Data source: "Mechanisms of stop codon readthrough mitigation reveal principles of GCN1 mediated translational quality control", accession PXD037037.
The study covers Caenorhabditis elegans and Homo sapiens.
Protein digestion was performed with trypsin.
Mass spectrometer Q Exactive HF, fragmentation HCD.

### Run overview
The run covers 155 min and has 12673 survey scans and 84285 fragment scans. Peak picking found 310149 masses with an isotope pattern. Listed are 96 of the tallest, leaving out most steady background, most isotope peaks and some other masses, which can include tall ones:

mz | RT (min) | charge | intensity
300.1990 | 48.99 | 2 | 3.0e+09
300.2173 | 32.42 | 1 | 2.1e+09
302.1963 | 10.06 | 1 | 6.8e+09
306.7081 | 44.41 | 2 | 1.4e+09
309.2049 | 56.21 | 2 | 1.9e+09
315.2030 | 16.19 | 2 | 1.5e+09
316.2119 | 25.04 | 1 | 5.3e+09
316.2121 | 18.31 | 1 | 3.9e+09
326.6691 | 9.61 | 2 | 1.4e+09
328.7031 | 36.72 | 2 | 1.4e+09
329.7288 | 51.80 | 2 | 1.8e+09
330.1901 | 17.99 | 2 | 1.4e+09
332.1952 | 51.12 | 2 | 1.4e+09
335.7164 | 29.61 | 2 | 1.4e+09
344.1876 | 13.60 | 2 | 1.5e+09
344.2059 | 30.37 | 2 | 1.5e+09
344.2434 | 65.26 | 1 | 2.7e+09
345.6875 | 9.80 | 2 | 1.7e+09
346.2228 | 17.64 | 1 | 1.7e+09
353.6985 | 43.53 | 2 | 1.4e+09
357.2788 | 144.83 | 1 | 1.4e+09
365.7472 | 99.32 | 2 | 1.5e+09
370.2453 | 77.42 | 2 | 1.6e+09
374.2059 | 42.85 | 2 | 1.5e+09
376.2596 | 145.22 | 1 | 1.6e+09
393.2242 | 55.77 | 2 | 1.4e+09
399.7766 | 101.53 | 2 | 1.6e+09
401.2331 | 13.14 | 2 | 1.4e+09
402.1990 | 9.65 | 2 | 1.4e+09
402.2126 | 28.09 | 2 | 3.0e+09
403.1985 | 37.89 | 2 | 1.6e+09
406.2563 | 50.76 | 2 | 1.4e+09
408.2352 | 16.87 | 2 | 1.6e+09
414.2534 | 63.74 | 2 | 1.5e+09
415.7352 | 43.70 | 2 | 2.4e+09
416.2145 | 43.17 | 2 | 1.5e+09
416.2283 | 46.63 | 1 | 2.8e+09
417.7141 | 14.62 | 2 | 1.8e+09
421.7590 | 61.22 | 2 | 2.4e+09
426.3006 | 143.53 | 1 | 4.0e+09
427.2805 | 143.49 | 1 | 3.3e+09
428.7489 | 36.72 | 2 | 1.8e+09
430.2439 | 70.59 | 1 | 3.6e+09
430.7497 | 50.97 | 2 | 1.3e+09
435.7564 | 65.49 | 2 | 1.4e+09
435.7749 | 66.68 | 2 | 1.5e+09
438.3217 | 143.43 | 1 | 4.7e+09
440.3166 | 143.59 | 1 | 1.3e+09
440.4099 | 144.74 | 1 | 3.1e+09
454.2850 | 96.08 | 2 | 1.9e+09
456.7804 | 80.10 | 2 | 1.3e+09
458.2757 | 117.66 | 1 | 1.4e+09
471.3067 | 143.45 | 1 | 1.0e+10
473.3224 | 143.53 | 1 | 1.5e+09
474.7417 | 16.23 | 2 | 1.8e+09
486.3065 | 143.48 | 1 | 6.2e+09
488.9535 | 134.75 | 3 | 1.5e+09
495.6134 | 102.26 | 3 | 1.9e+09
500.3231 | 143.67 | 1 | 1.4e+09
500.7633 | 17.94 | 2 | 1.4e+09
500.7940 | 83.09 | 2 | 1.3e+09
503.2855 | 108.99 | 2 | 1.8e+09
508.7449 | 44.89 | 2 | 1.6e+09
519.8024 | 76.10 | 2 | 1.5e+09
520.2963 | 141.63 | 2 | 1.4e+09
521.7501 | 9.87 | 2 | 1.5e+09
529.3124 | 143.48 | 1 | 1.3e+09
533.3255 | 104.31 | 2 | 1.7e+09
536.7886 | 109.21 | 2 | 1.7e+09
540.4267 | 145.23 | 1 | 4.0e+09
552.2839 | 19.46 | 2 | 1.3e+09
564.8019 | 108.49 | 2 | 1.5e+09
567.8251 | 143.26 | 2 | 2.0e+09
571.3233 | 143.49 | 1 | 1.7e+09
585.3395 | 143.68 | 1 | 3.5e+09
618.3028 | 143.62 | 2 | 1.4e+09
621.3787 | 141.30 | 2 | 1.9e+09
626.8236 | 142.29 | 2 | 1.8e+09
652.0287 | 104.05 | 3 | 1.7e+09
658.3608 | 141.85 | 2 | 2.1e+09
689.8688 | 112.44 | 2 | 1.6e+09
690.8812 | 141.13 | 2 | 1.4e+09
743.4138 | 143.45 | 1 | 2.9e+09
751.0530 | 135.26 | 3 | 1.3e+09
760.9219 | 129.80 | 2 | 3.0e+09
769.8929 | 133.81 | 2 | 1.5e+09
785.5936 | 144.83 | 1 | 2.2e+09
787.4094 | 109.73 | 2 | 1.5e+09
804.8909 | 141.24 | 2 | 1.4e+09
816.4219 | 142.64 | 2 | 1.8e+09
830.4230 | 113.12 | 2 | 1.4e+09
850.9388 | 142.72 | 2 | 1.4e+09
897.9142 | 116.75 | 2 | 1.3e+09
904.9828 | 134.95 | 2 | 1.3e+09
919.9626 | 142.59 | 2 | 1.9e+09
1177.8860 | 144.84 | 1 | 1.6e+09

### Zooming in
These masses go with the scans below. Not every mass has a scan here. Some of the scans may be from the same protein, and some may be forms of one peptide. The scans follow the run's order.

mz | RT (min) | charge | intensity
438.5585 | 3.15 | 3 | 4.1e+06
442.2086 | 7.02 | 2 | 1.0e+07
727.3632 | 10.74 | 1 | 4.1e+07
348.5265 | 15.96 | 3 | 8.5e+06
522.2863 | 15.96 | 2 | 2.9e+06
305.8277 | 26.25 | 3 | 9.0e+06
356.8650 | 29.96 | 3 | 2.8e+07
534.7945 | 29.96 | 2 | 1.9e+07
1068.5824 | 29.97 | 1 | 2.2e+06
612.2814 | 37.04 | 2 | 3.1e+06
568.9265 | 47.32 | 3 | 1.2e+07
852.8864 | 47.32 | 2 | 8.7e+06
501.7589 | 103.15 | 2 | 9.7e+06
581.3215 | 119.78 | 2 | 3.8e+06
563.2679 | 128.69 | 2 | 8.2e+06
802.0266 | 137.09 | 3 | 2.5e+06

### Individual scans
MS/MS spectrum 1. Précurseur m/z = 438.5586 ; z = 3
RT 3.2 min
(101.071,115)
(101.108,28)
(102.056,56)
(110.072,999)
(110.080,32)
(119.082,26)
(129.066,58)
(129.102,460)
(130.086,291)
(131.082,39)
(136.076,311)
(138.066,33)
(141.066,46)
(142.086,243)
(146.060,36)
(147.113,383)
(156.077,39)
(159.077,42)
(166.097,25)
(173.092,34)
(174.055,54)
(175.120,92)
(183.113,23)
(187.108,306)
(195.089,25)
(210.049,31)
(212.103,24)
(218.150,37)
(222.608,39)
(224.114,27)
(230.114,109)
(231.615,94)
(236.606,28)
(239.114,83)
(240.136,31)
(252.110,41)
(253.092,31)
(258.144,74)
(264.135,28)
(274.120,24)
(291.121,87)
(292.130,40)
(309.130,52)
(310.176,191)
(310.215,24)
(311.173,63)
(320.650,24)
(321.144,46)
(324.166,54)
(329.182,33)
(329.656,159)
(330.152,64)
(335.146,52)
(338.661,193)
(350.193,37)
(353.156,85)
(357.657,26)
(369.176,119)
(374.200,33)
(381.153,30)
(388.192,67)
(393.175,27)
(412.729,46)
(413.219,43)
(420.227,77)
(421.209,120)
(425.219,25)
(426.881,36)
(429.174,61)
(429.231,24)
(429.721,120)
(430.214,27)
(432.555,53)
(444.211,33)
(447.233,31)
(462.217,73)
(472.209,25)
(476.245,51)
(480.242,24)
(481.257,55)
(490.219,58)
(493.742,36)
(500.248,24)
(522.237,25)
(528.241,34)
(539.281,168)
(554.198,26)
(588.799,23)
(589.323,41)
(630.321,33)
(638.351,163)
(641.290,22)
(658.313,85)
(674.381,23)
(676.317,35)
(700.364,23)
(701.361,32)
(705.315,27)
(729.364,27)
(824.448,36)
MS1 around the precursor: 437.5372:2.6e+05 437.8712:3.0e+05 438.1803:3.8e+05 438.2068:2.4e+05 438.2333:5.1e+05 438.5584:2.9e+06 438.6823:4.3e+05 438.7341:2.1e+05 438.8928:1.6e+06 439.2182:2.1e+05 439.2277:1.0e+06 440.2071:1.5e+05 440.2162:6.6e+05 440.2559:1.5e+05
Peptide candidates: {"HTNHK[Carboxymethyl]VTQYK": 0.75, "something else": 0.25}
From: Large ribosomal subunit protein eL42 (rpl-36A, P48166), if the peptide is right
Interpreted peaks: {"imm. Q": 101.071, "imm. K": 101.108, "imm. H": 110.072, "y1-H2O": 129.102, "y1-NH3": 130.086, "imm. Y": 136.076, "y1": 147.113, "internal TQ-H2O": 212.103, "internal NH-CO": 224.114, "internal TQ": 230.114, "b4-H2O^2": 236.606, "b2": 239.114, "internal NH": 252.110, "internal QY-CO": 264.135, "internal QY": 292.130, "y2": 310.176, "internal VTQ-H2O": 311.173, "internal HK[Carboxymethyl]": 324.166, "internal VTQ": 329.182, "b5-H2O^2": 329.656, "b5-NH3^2": 330.152, "b3-H2O": 335.146, "b5^2": 338.661, "b3": 353.156, "b6^2": 388.192, "internal TQY": 393.175, "y6^2": 412.729, "y3-H2O": 420.227, "y3-NH3": 421.209, "prec-H2O^3": 432.555, "a4": 462.217, "b4-H2O": 472.209, "y7^2": 481.257, "b4": 490.219, "b8-H2O^2": 493.742, "y4": 539.281, "y9^2": 588.799, "y5": 638.351, "b5-H2O": 658.313, "b5": 676.317, "y6": 824.448}

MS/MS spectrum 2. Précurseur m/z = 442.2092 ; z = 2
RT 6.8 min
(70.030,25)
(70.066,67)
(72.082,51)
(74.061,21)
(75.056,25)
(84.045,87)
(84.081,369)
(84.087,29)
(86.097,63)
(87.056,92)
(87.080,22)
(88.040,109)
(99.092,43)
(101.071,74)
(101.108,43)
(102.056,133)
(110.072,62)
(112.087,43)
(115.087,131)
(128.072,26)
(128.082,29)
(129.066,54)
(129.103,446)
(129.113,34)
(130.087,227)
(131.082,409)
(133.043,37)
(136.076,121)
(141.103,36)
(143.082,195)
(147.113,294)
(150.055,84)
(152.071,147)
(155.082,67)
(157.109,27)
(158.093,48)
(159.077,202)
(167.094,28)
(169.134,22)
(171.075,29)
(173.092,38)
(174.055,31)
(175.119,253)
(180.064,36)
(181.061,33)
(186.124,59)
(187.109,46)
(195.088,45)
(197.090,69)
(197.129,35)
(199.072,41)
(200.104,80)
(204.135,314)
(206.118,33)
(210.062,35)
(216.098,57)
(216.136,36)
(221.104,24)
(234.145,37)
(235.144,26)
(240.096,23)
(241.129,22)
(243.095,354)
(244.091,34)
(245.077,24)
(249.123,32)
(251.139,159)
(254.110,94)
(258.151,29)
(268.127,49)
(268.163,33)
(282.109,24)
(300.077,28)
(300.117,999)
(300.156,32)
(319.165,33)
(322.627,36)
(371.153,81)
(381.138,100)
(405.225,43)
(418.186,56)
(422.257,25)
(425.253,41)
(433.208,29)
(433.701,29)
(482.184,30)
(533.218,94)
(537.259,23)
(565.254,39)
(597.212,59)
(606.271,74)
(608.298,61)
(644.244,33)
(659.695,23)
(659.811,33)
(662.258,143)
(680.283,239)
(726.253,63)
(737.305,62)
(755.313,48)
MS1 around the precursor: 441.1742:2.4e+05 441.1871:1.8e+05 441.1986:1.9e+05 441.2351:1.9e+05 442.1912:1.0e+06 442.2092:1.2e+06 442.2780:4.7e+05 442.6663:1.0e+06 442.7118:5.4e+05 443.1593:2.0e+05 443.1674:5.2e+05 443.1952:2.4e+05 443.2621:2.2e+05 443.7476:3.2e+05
Peptide candidates: {"RTFC[Carbamidomethyl]DGK": 0.85, "something else": 0.15}
From: Large ribosomal subunit protein eL42 (rpl-36A, P48166)
Interpreted peaks: {"imm. T": 74.061, "imm. K-NH3": 84.081, "imm. D": 88.040, "imm. K": 101.108, "imm. R-NH3": 112.087, "y1-H2O": 129.103, "a1": 129.113, "y1-NH3": 130.087, "imm. C(cam)": 133.043, "y1": 147.113, "y2-H2O": 186.124, "y2-NH3": 187.109, "y2": 204.135, "b2-NH3": 241.129, "y3": 319.165, "b3": 405.225, "prec-H2O^2": 433.208, "a4": 537.259, "b4": 565.254, "b5": 680.283, "b6": 737.305}

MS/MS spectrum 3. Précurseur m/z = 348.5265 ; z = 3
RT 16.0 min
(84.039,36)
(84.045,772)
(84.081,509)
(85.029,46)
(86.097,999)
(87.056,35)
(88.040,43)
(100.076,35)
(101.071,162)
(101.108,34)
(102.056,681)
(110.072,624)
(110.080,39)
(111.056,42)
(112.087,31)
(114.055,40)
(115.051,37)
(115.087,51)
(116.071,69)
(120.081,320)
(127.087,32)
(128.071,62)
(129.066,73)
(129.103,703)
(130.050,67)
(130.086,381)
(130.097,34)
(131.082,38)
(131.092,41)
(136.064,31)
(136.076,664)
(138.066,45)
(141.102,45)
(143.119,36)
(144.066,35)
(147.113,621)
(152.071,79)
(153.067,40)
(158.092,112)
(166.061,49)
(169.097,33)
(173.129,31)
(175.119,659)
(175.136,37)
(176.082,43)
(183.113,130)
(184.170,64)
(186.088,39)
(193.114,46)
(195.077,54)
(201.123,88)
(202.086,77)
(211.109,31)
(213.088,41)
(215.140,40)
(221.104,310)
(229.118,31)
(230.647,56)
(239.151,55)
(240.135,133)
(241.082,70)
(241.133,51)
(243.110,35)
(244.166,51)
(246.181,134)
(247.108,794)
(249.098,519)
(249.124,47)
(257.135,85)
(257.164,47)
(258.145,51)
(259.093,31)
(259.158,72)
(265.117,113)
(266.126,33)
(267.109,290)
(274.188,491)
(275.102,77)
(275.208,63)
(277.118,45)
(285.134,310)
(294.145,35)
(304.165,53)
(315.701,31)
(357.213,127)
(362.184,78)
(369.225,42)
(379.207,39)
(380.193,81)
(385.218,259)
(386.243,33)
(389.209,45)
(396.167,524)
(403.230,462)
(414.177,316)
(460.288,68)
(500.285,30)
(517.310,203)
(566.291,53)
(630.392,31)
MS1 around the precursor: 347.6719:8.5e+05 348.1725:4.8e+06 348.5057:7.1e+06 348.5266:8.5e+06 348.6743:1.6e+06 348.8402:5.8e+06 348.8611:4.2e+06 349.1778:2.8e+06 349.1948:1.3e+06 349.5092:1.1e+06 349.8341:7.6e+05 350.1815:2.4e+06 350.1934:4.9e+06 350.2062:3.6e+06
Peptide candidates: {"HFELGGQKK": 0.99}
From: Large ribosomal subunit protein eL42 (rpl-36A, P48166)
Interpreted peaks: {"imm. E-H2O": 84.045, "imm. K-NH3": 84.081, "imm. L/I": 86.097, "imm. Q": 101.071, "imm. K": 101.108, "imm. E": 102.056, "imm. H": 110.072, "imm. F": 120.081, "y1-H2O": 129.103, "y1-NH3": 130.086, "y1": 147.113, "y4^2": 230.647, "internal GGQ": 243.110, "y5^2": 259.158, "y2": 275.208, "b2": 285.134, "y6^2": 315.701, "y3-NH3": 386.243, "b3-H2O": 396.167, "b3": 414.177, "y4": 460.288, "y5-NH3": 500.285, "y5": 517.310, "y6": 630.392}

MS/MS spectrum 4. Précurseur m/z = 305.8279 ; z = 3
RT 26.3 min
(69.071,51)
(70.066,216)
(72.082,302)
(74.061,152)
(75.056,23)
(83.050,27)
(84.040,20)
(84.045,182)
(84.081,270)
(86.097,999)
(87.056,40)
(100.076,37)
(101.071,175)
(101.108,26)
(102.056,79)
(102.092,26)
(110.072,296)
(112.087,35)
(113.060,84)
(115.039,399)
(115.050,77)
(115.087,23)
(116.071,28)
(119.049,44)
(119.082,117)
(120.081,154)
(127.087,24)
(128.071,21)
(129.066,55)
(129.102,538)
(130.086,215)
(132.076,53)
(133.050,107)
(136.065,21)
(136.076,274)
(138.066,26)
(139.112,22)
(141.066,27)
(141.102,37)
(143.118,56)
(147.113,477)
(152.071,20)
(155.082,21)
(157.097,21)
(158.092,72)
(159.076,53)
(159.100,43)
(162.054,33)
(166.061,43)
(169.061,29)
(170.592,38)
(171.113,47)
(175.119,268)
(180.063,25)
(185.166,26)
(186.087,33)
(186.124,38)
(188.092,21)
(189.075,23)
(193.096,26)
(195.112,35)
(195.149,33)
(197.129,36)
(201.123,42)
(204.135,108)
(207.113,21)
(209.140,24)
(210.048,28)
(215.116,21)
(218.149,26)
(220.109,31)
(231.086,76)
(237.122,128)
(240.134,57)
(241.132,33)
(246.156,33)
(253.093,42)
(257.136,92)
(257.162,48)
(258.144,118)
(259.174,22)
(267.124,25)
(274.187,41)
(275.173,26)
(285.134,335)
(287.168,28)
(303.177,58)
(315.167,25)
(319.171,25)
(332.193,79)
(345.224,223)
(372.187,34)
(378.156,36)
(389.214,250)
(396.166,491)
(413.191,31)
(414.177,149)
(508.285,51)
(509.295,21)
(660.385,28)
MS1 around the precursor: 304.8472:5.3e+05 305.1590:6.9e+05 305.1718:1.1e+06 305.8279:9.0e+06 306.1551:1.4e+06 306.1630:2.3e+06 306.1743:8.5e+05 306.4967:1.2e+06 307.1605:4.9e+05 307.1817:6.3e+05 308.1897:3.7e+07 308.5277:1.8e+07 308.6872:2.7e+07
Compared with scan 3, this peptide measures about 128.10 Da lighter. Recurring here: that scan's b2, b3 and y1. Shifted by that mass, divided by the ion's charge: that scan's y4 to 332.193 (y3 here), y5 to 389.214 (y4 here), y5^2 to 195.112 (y4^2 here).
Peptide candidates: {"HFELGGQK": 0.98}
From: Large ribosomal subunit protein eL42 (rpl-36A, P48166)
Interpreted peaks: {"y1^2": 74.061, "imm. E-H2O": 84.045, "imm. K-NH3": 84.081, "imm. L/I": 86.097, "internal GG-CO": 87.056, "imm. Q": 101.071, "imm. K": 101.108, "imm. E": 102.056, "imm. H": 110.072, "internal GG": 115.050, "imm. F": 120.081, "y1-H2O": 129.102, "y1-NH3": 130.086, "internal LG-CO": 143.118, "y1": 147.113, "internal GQ-CO": 158.092, "internal LG": 171.113, "internal GQ": 186.087, "y4^2": 195.112, "y2-H2O": 257.162, "y2-NH3": 258.144, "b2-H2O": 267.124, "y2": 275.173, "b2": 285.134, "y3-NH3": 315.167, "y3": 332.193, "y4-NH3": 372.187, "y4": 389.214, "b3-H2O": 396.166, "b3": 414.177}

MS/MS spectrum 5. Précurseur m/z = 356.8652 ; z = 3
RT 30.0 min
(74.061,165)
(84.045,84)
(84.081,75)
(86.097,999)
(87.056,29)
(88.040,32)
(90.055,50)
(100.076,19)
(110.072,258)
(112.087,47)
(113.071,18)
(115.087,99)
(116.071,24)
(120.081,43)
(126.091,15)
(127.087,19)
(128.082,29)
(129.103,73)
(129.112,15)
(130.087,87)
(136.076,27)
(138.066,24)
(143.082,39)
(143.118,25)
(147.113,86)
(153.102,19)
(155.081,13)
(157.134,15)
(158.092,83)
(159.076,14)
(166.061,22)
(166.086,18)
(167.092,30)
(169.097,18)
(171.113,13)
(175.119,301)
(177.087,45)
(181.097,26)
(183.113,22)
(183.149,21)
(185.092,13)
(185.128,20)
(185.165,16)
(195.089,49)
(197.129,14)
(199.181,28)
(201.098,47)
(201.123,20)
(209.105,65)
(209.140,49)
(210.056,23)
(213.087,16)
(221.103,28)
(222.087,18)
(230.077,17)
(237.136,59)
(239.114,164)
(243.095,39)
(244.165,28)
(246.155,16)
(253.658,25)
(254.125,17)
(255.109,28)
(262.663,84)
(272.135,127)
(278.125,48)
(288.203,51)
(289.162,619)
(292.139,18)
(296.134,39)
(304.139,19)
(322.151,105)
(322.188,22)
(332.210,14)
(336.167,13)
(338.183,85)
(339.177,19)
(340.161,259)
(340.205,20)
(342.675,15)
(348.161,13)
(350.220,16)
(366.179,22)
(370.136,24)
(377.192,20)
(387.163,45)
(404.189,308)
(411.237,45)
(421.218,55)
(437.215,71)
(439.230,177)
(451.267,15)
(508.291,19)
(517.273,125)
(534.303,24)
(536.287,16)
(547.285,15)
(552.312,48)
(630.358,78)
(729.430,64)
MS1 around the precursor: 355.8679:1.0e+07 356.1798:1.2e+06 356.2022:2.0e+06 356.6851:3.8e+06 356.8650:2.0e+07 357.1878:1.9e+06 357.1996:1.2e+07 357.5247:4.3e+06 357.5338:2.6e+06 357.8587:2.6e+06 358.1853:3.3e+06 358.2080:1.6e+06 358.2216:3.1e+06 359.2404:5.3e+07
Peptide candidates: {"TTHVLIDNR": 0.98}
From: Mitochondrial import inner membrane translocase subunit Tim21 (CELE_F56B3.11, Q9TXR7)
Interpreted peaks: {"a1": 74.061, "imm. L/I": 86.097, "imm. N": 87.056, "imm. D": 88.040, "imm. H": 110.072, "imm. R-NH3": 112.087, "imm. R": 129.112, "y1-NH3": 158.092, "y1": 175.119, "b2-H2O": 185.092, "internal HV-CO": 209.140, "internal TH-H2O": 221.103, "internal DN": 230.077, "internal HV": 237.136, "internal TH": 239.114, "y2-NH3": 272.135, "y2": 289.162, "b3-H2O": 322.151, "internal THV": 338.183, "b3": 340.161, "internal HVL": 350.220, "y3-NH3": 387.163, "y3": 404.189, "a4": 411.237, "b4-H2O": 421.218, "b4": 439.230, "internal THVL": 451.267, "y4": 517.273, "b5-H2O": 534.303, "b5": 552.312, "y5": 630.358, "y6": 729.430}

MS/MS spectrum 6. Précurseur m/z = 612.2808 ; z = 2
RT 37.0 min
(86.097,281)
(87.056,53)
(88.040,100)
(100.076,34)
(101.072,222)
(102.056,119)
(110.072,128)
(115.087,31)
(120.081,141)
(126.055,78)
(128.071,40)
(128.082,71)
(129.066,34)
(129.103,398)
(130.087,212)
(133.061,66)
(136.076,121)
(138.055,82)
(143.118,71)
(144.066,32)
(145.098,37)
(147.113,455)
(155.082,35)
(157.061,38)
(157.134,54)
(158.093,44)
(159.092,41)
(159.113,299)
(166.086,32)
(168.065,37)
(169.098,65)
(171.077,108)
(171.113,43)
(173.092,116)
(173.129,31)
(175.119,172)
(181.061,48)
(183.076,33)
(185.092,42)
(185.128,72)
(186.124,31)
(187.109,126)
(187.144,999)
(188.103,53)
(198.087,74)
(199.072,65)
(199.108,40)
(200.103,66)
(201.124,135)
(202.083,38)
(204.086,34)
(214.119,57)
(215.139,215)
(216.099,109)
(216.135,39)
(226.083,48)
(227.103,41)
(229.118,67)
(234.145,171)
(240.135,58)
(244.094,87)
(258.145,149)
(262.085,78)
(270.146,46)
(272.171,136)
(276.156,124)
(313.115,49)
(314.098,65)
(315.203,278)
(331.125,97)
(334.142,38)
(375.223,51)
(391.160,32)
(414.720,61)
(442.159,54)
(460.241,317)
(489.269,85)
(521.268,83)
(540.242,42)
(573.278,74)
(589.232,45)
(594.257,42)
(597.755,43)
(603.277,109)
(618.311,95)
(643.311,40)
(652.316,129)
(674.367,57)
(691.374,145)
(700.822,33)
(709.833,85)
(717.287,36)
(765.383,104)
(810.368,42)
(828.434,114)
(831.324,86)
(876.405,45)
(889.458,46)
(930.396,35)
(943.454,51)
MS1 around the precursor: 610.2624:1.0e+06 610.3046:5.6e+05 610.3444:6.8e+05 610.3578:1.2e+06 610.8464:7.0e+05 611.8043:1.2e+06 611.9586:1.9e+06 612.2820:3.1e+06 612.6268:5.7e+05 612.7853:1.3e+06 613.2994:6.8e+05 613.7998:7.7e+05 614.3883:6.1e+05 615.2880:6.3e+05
Peptide candidates: {"QSDQFENVEK": 0.99}
From: HEAT repeat-containing protein 1 homolog (toe-1, Q23495)
Interpreted peaks: {"imm. N": 87.056, "imm. D": 88.040, "a1": 101.072, "imm. E": 102.056, "imm. F": 120.081, "y1-H2O": 129.103, "y1-NH3": 130.087, "y1": 147.113, "a2": 188.103, "b2-H2O": 198.087, "b2-NH3": 199.072, "b2": 216.099, "y2-H2O": 258.145, "y2": 276.156, "b3-H2O": 313.115, "b3-NH3": 314.098, "b3": 331.125, "y3": 375.223, "internal DQF": 391.160, "b4-NH3": 442.159, "y4": 489.269, "b5-NH3": 589.232, "prec-H2O^2": 603.277, "y5": 618.311, "b6-H2O": 717.287, "y6": 765.383, "b7-H2O": 831.324, "y7-NH3": 876.405, "b8-H2O": 930.396}

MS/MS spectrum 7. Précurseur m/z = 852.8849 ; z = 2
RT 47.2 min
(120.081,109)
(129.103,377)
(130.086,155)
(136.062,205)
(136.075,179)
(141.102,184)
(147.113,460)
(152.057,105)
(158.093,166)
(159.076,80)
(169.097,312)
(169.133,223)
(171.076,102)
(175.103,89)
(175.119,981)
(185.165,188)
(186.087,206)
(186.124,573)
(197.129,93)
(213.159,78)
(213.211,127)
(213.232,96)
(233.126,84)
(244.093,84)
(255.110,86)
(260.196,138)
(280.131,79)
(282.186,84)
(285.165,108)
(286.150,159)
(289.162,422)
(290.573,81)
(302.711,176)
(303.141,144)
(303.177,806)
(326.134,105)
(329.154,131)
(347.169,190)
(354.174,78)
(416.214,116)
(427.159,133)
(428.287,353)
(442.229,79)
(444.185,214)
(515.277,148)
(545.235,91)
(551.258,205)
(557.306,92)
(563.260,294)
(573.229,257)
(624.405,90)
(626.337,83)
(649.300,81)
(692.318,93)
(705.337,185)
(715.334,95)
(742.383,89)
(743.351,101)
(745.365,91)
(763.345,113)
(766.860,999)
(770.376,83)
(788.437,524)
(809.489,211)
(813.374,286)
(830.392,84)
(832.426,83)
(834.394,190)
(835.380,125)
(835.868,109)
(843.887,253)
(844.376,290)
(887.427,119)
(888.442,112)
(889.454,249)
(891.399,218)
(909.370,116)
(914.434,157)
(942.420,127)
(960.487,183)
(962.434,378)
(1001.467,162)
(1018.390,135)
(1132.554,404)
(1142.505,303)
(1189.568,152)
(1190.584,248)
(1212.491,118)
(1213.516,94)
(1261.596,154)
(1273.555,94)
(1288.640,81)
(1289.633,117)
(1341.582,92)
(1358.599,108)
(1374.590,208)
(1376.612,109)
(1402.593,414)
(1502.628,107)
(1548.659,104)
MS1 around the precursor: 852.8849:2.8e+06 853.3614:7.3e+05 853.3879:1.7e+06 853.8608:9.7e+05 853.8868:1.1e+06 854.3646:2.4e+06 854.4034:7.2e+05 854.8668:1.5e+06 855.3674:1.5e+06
Peptide candidates: {"GDRDEGIAQAEMEQR": 0.99}
From: Mitochondrial import inner membrane translocase subunit Tim21 (CELE_F56B3.11, Q9TXR7)
Interpreted peaks: {"y1-NH3": 158.093, "y1": 175.119, "y2-H2O": 285.165, "y2-NH3": 286.150, "y2": 303.177, "b3": 329.154, "b4-NH3": 427.159, "b4": 444.185, "a5": 545.235, "y4": 563.260, "b5": 573.229, "y6": 763.345, "y13^2": 766.860, "prec-H2O^2": 843.887, "prec-NH3^2": 844.376, "y7": 891.399, "a9": 914.434, "b9": 942.420, "y8": 962.434, "y10": 1132.554, "b11": 1142.505, "y11": 1261.596, "b12": 1273.555, "y12-H2O": 1358.599, "a13": 1374.590, "y12": 1376.612, "b13": 1402.593}

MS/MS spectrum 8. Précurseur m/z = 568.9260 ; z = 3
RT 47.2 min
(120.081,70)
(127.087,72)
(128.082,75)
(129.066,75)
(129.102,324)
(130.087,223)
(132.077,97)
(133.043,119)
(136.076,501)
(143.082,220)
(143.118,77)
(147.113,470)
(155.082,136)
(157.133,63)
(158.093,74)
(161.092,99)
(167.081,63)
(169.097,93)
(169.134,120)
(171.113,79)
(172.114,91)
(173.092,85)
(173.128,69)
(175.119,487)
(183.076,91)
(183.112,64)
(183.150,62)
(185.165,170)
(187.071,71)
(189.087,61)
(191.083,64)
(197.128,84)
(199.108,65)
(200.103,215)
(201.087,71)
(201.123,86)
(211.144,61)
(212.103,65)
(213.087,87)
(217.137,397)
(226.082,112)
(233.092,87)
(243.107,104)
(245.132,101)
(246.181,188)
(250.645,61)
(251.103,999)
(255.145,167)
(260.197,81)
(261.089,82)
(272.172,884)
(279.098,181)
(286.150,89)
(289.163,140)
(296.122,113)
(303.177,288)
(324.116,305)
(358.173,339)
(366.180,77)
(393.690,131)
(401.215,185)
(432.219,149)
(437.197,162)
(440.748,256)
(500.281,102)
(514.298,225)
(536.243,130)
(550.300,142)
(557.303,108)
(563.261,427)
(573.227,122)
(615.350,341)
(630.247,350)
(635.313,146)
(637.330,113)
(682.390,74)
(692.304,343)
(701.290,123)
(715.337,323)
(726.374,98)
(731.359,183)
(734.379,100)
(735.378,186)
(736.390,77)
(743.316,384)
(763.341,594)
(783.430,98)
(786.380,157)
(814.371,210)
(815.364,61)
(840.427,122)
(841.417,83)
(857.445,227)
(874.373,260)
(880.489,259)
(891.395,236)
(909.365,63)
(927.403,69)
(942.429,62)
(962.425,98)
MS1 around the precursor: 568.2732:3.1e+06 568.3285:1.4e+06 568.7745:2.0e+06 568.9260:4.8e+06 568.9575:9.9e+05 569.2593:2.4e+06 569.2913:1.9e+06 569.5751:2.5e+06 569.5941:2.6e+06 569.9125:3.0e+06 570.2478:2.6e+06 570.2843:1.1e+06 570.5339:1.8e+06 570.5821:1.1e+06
Same neutral mass as scan 7, in a different charge state and at about the same time. The peaks in common include scan 7's b5, b9, y1, y2, y4, y6 and y7.
Peptide candidates: {"GDRDEGIAQAEMEQR": 0.99}
From: Mitochondrial import inner membrane translocase subunit Tim21 (CELE_F56B3.11, Q9TXR7)
Interpreted peaks: {"y1-NH3": 158.093, "y1": 175.119, "y2-NH3": 286.150, "y2": 303.177, "y3": 432.219, "y7-H2O^2": 437.197, "y4": 563.261, "b5": 573.227, "b6": 630.247, "y5": 692.304, "y6": 763.341, "a8": 786.380, "b8": 814.371, "y14-H2O^2": 815.364, "y7-NH3": 874.373, "y7": 891.395, "b9": 942.429}

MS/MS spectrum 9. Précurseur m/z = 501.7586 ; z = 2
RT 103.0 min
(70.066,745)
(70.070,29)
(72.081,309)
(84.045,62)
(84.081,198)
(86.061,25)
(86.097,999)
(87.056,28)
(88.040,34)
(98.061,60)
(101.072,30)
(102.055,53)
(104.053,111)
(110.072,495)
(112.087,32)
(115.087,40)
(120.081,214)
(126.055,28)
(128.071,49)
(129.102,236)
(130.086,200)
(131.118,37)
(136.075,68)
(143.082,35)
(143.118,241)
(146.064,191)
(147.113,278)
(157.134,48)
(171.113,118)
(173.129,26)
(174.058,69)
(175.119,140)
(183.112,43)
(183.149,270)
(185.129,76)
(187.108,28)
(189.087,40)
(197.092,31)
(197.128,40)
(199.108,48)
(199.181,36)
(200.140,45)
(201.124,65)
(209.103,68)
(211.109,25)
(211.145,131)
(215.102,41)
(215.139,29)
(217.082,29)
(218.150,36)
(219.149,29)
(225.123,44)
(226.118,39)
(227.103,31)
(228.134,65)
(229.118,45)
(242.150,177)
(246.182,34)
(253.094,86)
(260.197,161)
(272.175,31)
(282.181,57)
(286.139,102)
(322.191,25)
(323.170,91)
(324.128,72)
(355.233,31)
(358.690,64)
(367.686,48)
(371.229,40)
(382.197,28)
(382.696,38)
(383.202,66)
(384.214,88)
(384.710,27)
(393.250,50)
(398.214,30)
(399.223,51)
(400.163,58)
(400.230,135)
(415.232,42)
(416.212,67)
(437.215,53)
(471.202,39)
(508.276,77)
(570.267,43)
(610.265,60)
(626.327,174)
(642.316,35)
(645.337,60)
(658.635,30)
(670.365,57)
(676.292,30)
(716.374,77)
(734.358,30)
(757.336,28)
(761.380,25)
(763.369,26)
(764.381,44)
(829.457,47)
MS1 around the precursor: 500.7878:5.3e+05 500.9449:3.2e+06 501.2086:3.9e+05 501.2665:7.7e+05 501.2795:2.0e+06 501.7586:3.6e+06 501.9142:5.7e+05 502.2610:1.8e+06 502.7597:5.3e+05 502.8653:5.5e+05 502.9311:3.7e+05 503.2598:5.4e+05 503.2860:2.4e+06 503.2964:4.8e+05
Peptide candidates: {"[Acetyl]-MLAHDFVK": 0.99}
From: Proton-coupled zinc antiporter SLC30A5 (slc-30a5, Q8WQB6)
Interpreted peaks: {"imm. V": 72.081, "imm. K-NH3": 84.081, "imm. L/I": 86.097, "imm. D": 88.040, "imm. M": 104.053, "imm. H": 110.072, "imm. F": 120.081, "y1-H2O": 129.102, "y1-NH3": 130.086, "a1": 146.064, "y1": 147.113, "b1": 174.058, "y2": 246.182, "y5^2": 323.170, "internal AHD": 324.128, "y6^2": 358.690, "y3": 393.250, "internal HDF": 400.163, "y7^2": 415.232, "internal LAHD": 437.215, "internal AHDF": 471.202, "y4": 508.276, "b5": 610.265, "y5": 645.337, "y6": 716.374, "b6": 757.336, "y7": 829.457}

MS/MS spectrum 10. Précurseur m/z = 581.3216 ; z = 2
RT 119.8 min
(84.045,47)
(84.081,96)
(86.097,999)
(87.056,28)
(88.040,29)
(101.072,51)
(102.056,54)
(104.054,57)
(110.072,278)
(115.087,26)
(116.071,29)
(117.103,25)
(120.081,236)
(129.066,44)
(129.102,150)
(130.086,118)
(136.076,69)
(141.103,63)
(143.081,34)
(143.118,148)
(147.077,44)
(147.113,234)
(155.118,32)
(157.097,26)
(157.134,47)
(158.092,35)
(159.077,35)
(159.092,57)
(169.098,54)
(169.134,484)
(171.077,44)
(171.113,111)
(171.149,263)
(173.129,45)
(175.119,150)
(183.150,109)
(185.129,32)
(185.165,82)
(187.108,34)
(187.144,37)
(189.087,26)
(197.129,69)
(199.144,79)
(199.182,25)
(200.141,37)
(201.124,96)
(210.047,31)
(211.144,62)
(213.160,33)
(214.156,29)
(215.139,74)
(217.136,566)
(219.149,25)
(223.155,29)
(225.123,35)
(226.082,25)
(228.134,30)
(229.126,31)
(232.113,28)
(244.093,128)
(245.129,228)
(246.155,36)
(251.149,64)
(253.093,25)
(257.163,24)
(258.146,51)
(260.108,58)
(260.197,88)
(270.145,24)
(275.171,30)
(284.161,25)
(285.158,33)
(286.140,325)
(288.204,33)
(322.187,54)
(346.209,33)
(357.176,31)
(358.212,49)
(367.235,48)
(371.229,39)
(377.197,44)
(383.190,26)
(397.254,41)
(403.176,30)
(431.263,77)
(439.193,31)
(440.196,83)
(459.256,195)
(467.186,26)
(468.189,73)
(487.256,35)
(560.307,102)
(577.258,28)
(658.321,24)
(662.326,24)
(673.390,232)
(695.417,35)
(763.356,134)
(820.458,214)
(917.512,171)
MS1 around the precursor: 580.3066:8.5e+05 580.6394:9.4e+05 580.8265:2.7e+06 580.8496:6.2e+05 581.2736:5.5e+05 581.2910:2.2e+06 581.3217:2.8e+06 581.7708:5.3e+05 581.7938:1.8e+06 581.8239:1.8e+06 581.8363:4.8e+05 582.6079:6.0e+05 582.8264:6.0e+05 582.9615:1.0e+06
Peptide candidates: {"LMPFIENGIK": 0.99}
From: HEAT repeat-containing protein 1 homolog (toe-1, Q23495)
Interpreted peaks: {"imm. E-H2O": 84.045, "imm. K-NH3": 84.081, "imm. L/I": 86.097, "imm. N": 87.056, "imm. E": 102.056, "imm. M": 104.054, "imm. F": 120.081, "y1-H2O": 129.102, "y1-NH3": 130.086, "y1": 147.113, "a2": 217.136, "b2": 245.129, "y2": 260.197, "internal NGI": 285.158, "internal IEN": 357.176, "internal PFI": 358.212, "y4": 431.263, "y8^2": 459.256, "internal PFIE": 487.256, "y5": 560.307, "internal PFIENG": 658.321, "y6": 673.390, "y7": 820.458, "y8": 917.512}

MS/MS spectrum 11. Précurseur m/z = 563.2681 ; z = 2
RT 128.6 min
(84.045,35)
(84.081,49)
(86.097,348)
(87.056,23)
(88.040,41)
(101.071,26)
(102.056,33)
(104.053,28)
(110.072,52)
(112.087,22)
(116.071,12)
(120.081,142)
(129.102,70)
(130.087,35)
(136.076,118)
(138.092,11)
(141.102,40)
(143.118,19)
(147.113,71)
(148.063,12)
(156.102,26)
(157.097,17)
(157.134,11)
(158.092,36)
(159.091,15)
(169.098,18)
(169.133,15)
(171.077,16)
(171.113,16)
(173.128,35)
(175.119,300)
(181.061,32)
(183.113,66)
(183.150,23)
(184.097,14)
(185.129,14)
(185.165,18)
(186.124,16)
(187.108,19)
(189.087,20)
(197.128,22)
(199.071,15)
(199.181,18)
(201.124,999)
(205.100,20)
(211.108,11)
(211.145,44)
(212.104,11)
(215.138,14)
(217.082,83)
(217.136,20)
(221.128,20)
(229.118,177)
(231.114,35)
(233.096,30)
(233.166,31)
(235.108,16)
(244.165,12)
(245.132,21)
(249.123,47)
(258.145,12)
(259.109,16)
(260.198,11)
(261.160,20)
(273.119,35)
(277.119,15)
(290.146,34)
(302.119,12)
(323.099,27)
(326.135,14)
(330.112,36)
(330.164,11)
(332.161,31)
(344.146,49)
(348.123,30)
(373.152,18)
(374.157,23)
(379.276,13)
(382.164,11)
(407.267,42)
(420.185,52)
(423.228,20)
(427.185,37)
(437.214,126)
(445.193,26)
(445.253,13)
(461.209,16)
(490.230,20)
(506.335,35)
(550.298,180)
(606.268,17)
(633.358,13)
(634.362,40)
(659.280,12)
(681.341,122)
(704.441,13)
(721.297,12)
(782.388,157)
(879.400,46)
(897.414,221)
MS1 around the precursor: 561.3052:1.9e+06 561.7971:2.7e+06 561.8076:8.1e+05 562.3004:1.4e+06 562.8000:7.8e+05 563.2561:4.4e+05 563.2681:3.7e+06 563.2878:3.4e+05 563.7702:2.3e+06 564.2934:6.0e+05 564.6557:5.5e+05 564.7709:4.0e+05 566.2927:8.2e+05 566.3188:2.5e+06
Peptide candidates: {"DLDTMIFDR": 0.99}
From: HEAT repeat-containing protein 1 homolog (toe-1, Q23495)
Interpreted peaks: {"imm. L/I": 86.097, "a1": 88.040, "imm. M": 104.053, "imm. R-NH3": 112.087, "imm. F": 120.081, "y1-NH3": 158.092, "y1": 175.119, "internal DT-CO": 189.087, "internal DT-H2O": 199.071, "a2": 201.124, "internal TM-CO": 205.100, "b2-H2O": 211.108, "internal DT": 217.082, "internal MI-CO": 217.136, "b2": 229.118, "internal TM": 233.096, "internal IF-CO": 233.166, "internal MI": 245.132, "internal IF": 261.160, "y2-NH3": 273.119, "y2": 290.146, "b3-H2O": 326.135, "internal DTM-H2O": 330.112, "internal LDT": 330.164, "b3": 344.146, "internal DTM": 348.123, "y3-NH3": 420.185, "b4-H2O": 427.185, "y3": 437.214, "b4": 445.193, "internal LDTM": 461.209, "y4": 550.298, "y5": 681.341, "y6": 782.388, "y7-H2O": 879.400, "y7": 897.414}

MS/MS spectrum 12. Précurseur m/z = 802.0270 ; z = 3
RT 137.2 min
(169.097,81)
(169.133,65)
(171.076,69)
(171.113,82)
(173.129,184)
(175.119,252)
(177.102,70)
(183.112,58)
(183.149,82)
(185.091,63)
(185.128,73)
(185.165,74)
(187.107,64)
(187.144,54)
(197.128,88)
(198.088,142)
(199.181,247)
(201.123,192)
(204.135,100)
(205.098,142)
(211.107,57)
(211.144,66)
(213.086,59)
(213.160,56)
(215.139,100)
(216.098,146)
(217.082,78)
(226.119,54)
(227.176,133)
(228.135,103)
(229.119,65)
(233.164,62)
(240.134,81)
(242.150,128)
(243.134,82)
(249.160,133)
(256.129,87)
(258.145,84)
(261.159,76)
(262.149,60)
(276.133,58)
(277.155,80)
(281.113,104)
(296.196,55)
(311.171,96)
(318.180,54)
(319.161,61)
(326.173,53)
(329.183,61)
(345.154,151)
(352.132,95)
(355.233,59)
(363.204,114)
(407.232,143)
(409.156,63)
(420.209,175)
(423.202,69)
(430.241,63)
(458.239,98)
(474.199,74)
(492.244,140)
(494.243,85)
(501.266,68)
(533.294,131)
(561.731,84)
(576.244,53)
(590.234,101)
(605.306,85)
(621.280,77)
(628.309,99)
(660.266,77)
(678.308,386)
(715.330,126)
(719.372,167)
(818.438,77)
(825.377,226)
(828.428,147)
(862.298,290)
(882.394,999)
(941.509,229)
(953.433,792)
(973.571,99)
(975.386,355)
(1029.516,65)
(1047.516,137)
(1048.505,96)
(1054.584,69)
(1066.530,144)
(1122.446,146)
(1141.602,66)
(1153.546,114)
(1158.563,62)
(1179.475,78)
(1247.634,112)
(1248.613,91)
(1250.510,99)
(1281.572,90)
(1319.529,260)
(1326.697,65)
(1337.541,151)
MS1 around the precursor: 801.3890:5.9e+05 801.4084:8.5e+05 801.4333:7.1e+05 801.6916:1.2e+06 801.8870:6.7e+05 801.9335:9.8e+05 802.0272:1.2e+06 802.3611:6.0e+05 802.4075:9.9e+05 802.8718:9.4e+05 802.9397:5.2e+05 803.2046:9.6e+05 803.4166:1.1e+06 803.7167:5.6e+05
Peptide candidates: {"DDGRC[Carbamidomethyl]Q[Deamidated]EIFGASIAGFGEETSR picked at isotope +1": 0.90}
From: Mitochondrial import inner membrane translocase subunit Tim21 (CELE_F56B3.11, Q9TXR7)
Interpreted peaks: {"internal SI-CO": 173.129, "y1": 175.119, "internal FG-CO": 177.102, "internal SI-H2O": 183.112, "internal IA": 185.128, "internal GAS-H2O": 198.088, "internal SI": 201.123, "internal FG": 205.098, "internal EI-CO": 215.139, "internal GAS": 216.098, "internal IF-CO": 233.164, "internal IAG": 242.150, "internal EI": 243.134, "internal IF": 261.159, "y2": 262.149, "internal FGA": 276.133, "internal IFG": 318.180, "internal GASI": 329.183, "y3": 363.204, "y4": 492.244, "b9^2": 561.731, "b10^2": 590.234, "y5": 621.280, "b12-H2O^2": 660.266, "y6": 678.308, "y7": 825.377, "b7": 862.298, "y8": 882.394, "y9": 953.433, "b8": 975.386, "y10-H2O": 1048.505, "y10": 1066.530, "b9": 1122.446, "y11": 1153.546, "b10": 1179.475, "b11": 1250.510, "b12-H2O": 1319.529, "b12": 1337.541}

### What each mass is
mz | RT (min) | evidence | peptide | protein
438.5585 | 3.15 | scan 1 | HTNHK[Carboxymethyl]VTQYK (uncertain) | rpl-36A, if the peptide is right
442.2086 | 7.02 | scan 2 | RTFC[Carbamidomethyl]DGK | rpl-36A
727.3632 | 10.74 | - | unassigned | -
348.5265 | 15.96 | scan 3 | HFELGGQKK | rpl-36A
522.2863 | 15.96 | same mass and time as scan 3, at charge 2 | HFELGGQKK | rpl-36A
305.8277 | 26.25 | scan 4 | HFELGGQK | rpl-36A
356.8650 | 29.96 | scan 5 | TTHVLIDNR | Mitochondrial import inner membrane translocase subunit Tim21 (Q9TXR7)
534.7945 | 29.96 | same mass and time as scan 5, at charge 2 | TTHVLIDNR | Mitochondrial import inner membrane translocase subunit Tim21 (Q9TXR7)
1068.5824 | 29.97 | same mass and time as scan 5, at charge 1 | TTHVLIDNR | Mitochondrial import inner membrane translocase subunit Tim21 (Q9TXR7)
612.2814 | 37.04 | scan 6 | QSDQFENVEK | toe-1
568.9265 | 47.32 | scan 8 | GDRDEGIAQAEMEQR | Mitochondrial import inner membrane translocase subunit Tim21 (Q9TXR7)
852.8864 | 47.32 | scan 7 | GDRDEGIAQAEMEQR | Mitochondrial import inner membrane translocase subunit Tim21 (Q9TXR7)
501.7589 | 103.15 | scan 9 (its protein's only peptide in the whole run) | [Acetyl]-MLAHDFVK | slc-30a5 (rests on one peptide)
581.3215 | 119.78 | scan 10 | LMPFIENGIK | toe-1
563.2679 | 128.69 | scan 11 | DLDTMIFDR | toe-1
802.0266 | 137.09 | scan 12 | DDGRC[Carbamidomethyl]Q[Deamidated]EIFGASIAGFGEETSR picked at isotope +1 | Mitochondrial import inner membrane translocase subunit Tim21 (Q9TXR7)

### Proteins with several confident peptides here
- Scans 2, 3 and 4: 3 peptides of Large ribosomal subunit protein eL42 (rpl-36A, P48166). These scans cover residues 9-15 and 89-97 of its 105 residues. Scan 1 may belong here too.
- Scans 5, 7, 8 and 12: 3 peptides of Mitochondrial import inner membrane translocase subunit Tim21 (CELE_F56B3.11, Q9TXR7). These scans cover residues 124-145, 172-186 and 205-213 of its 213 residues.
- Scans 6, 10 and 11: 3 peptides of HEAT repeat-containing protein 1 homolog (toe-1, Q23495). These scans cover residues 244-253, 908-916 and 1379-1388 of its 1650 residues.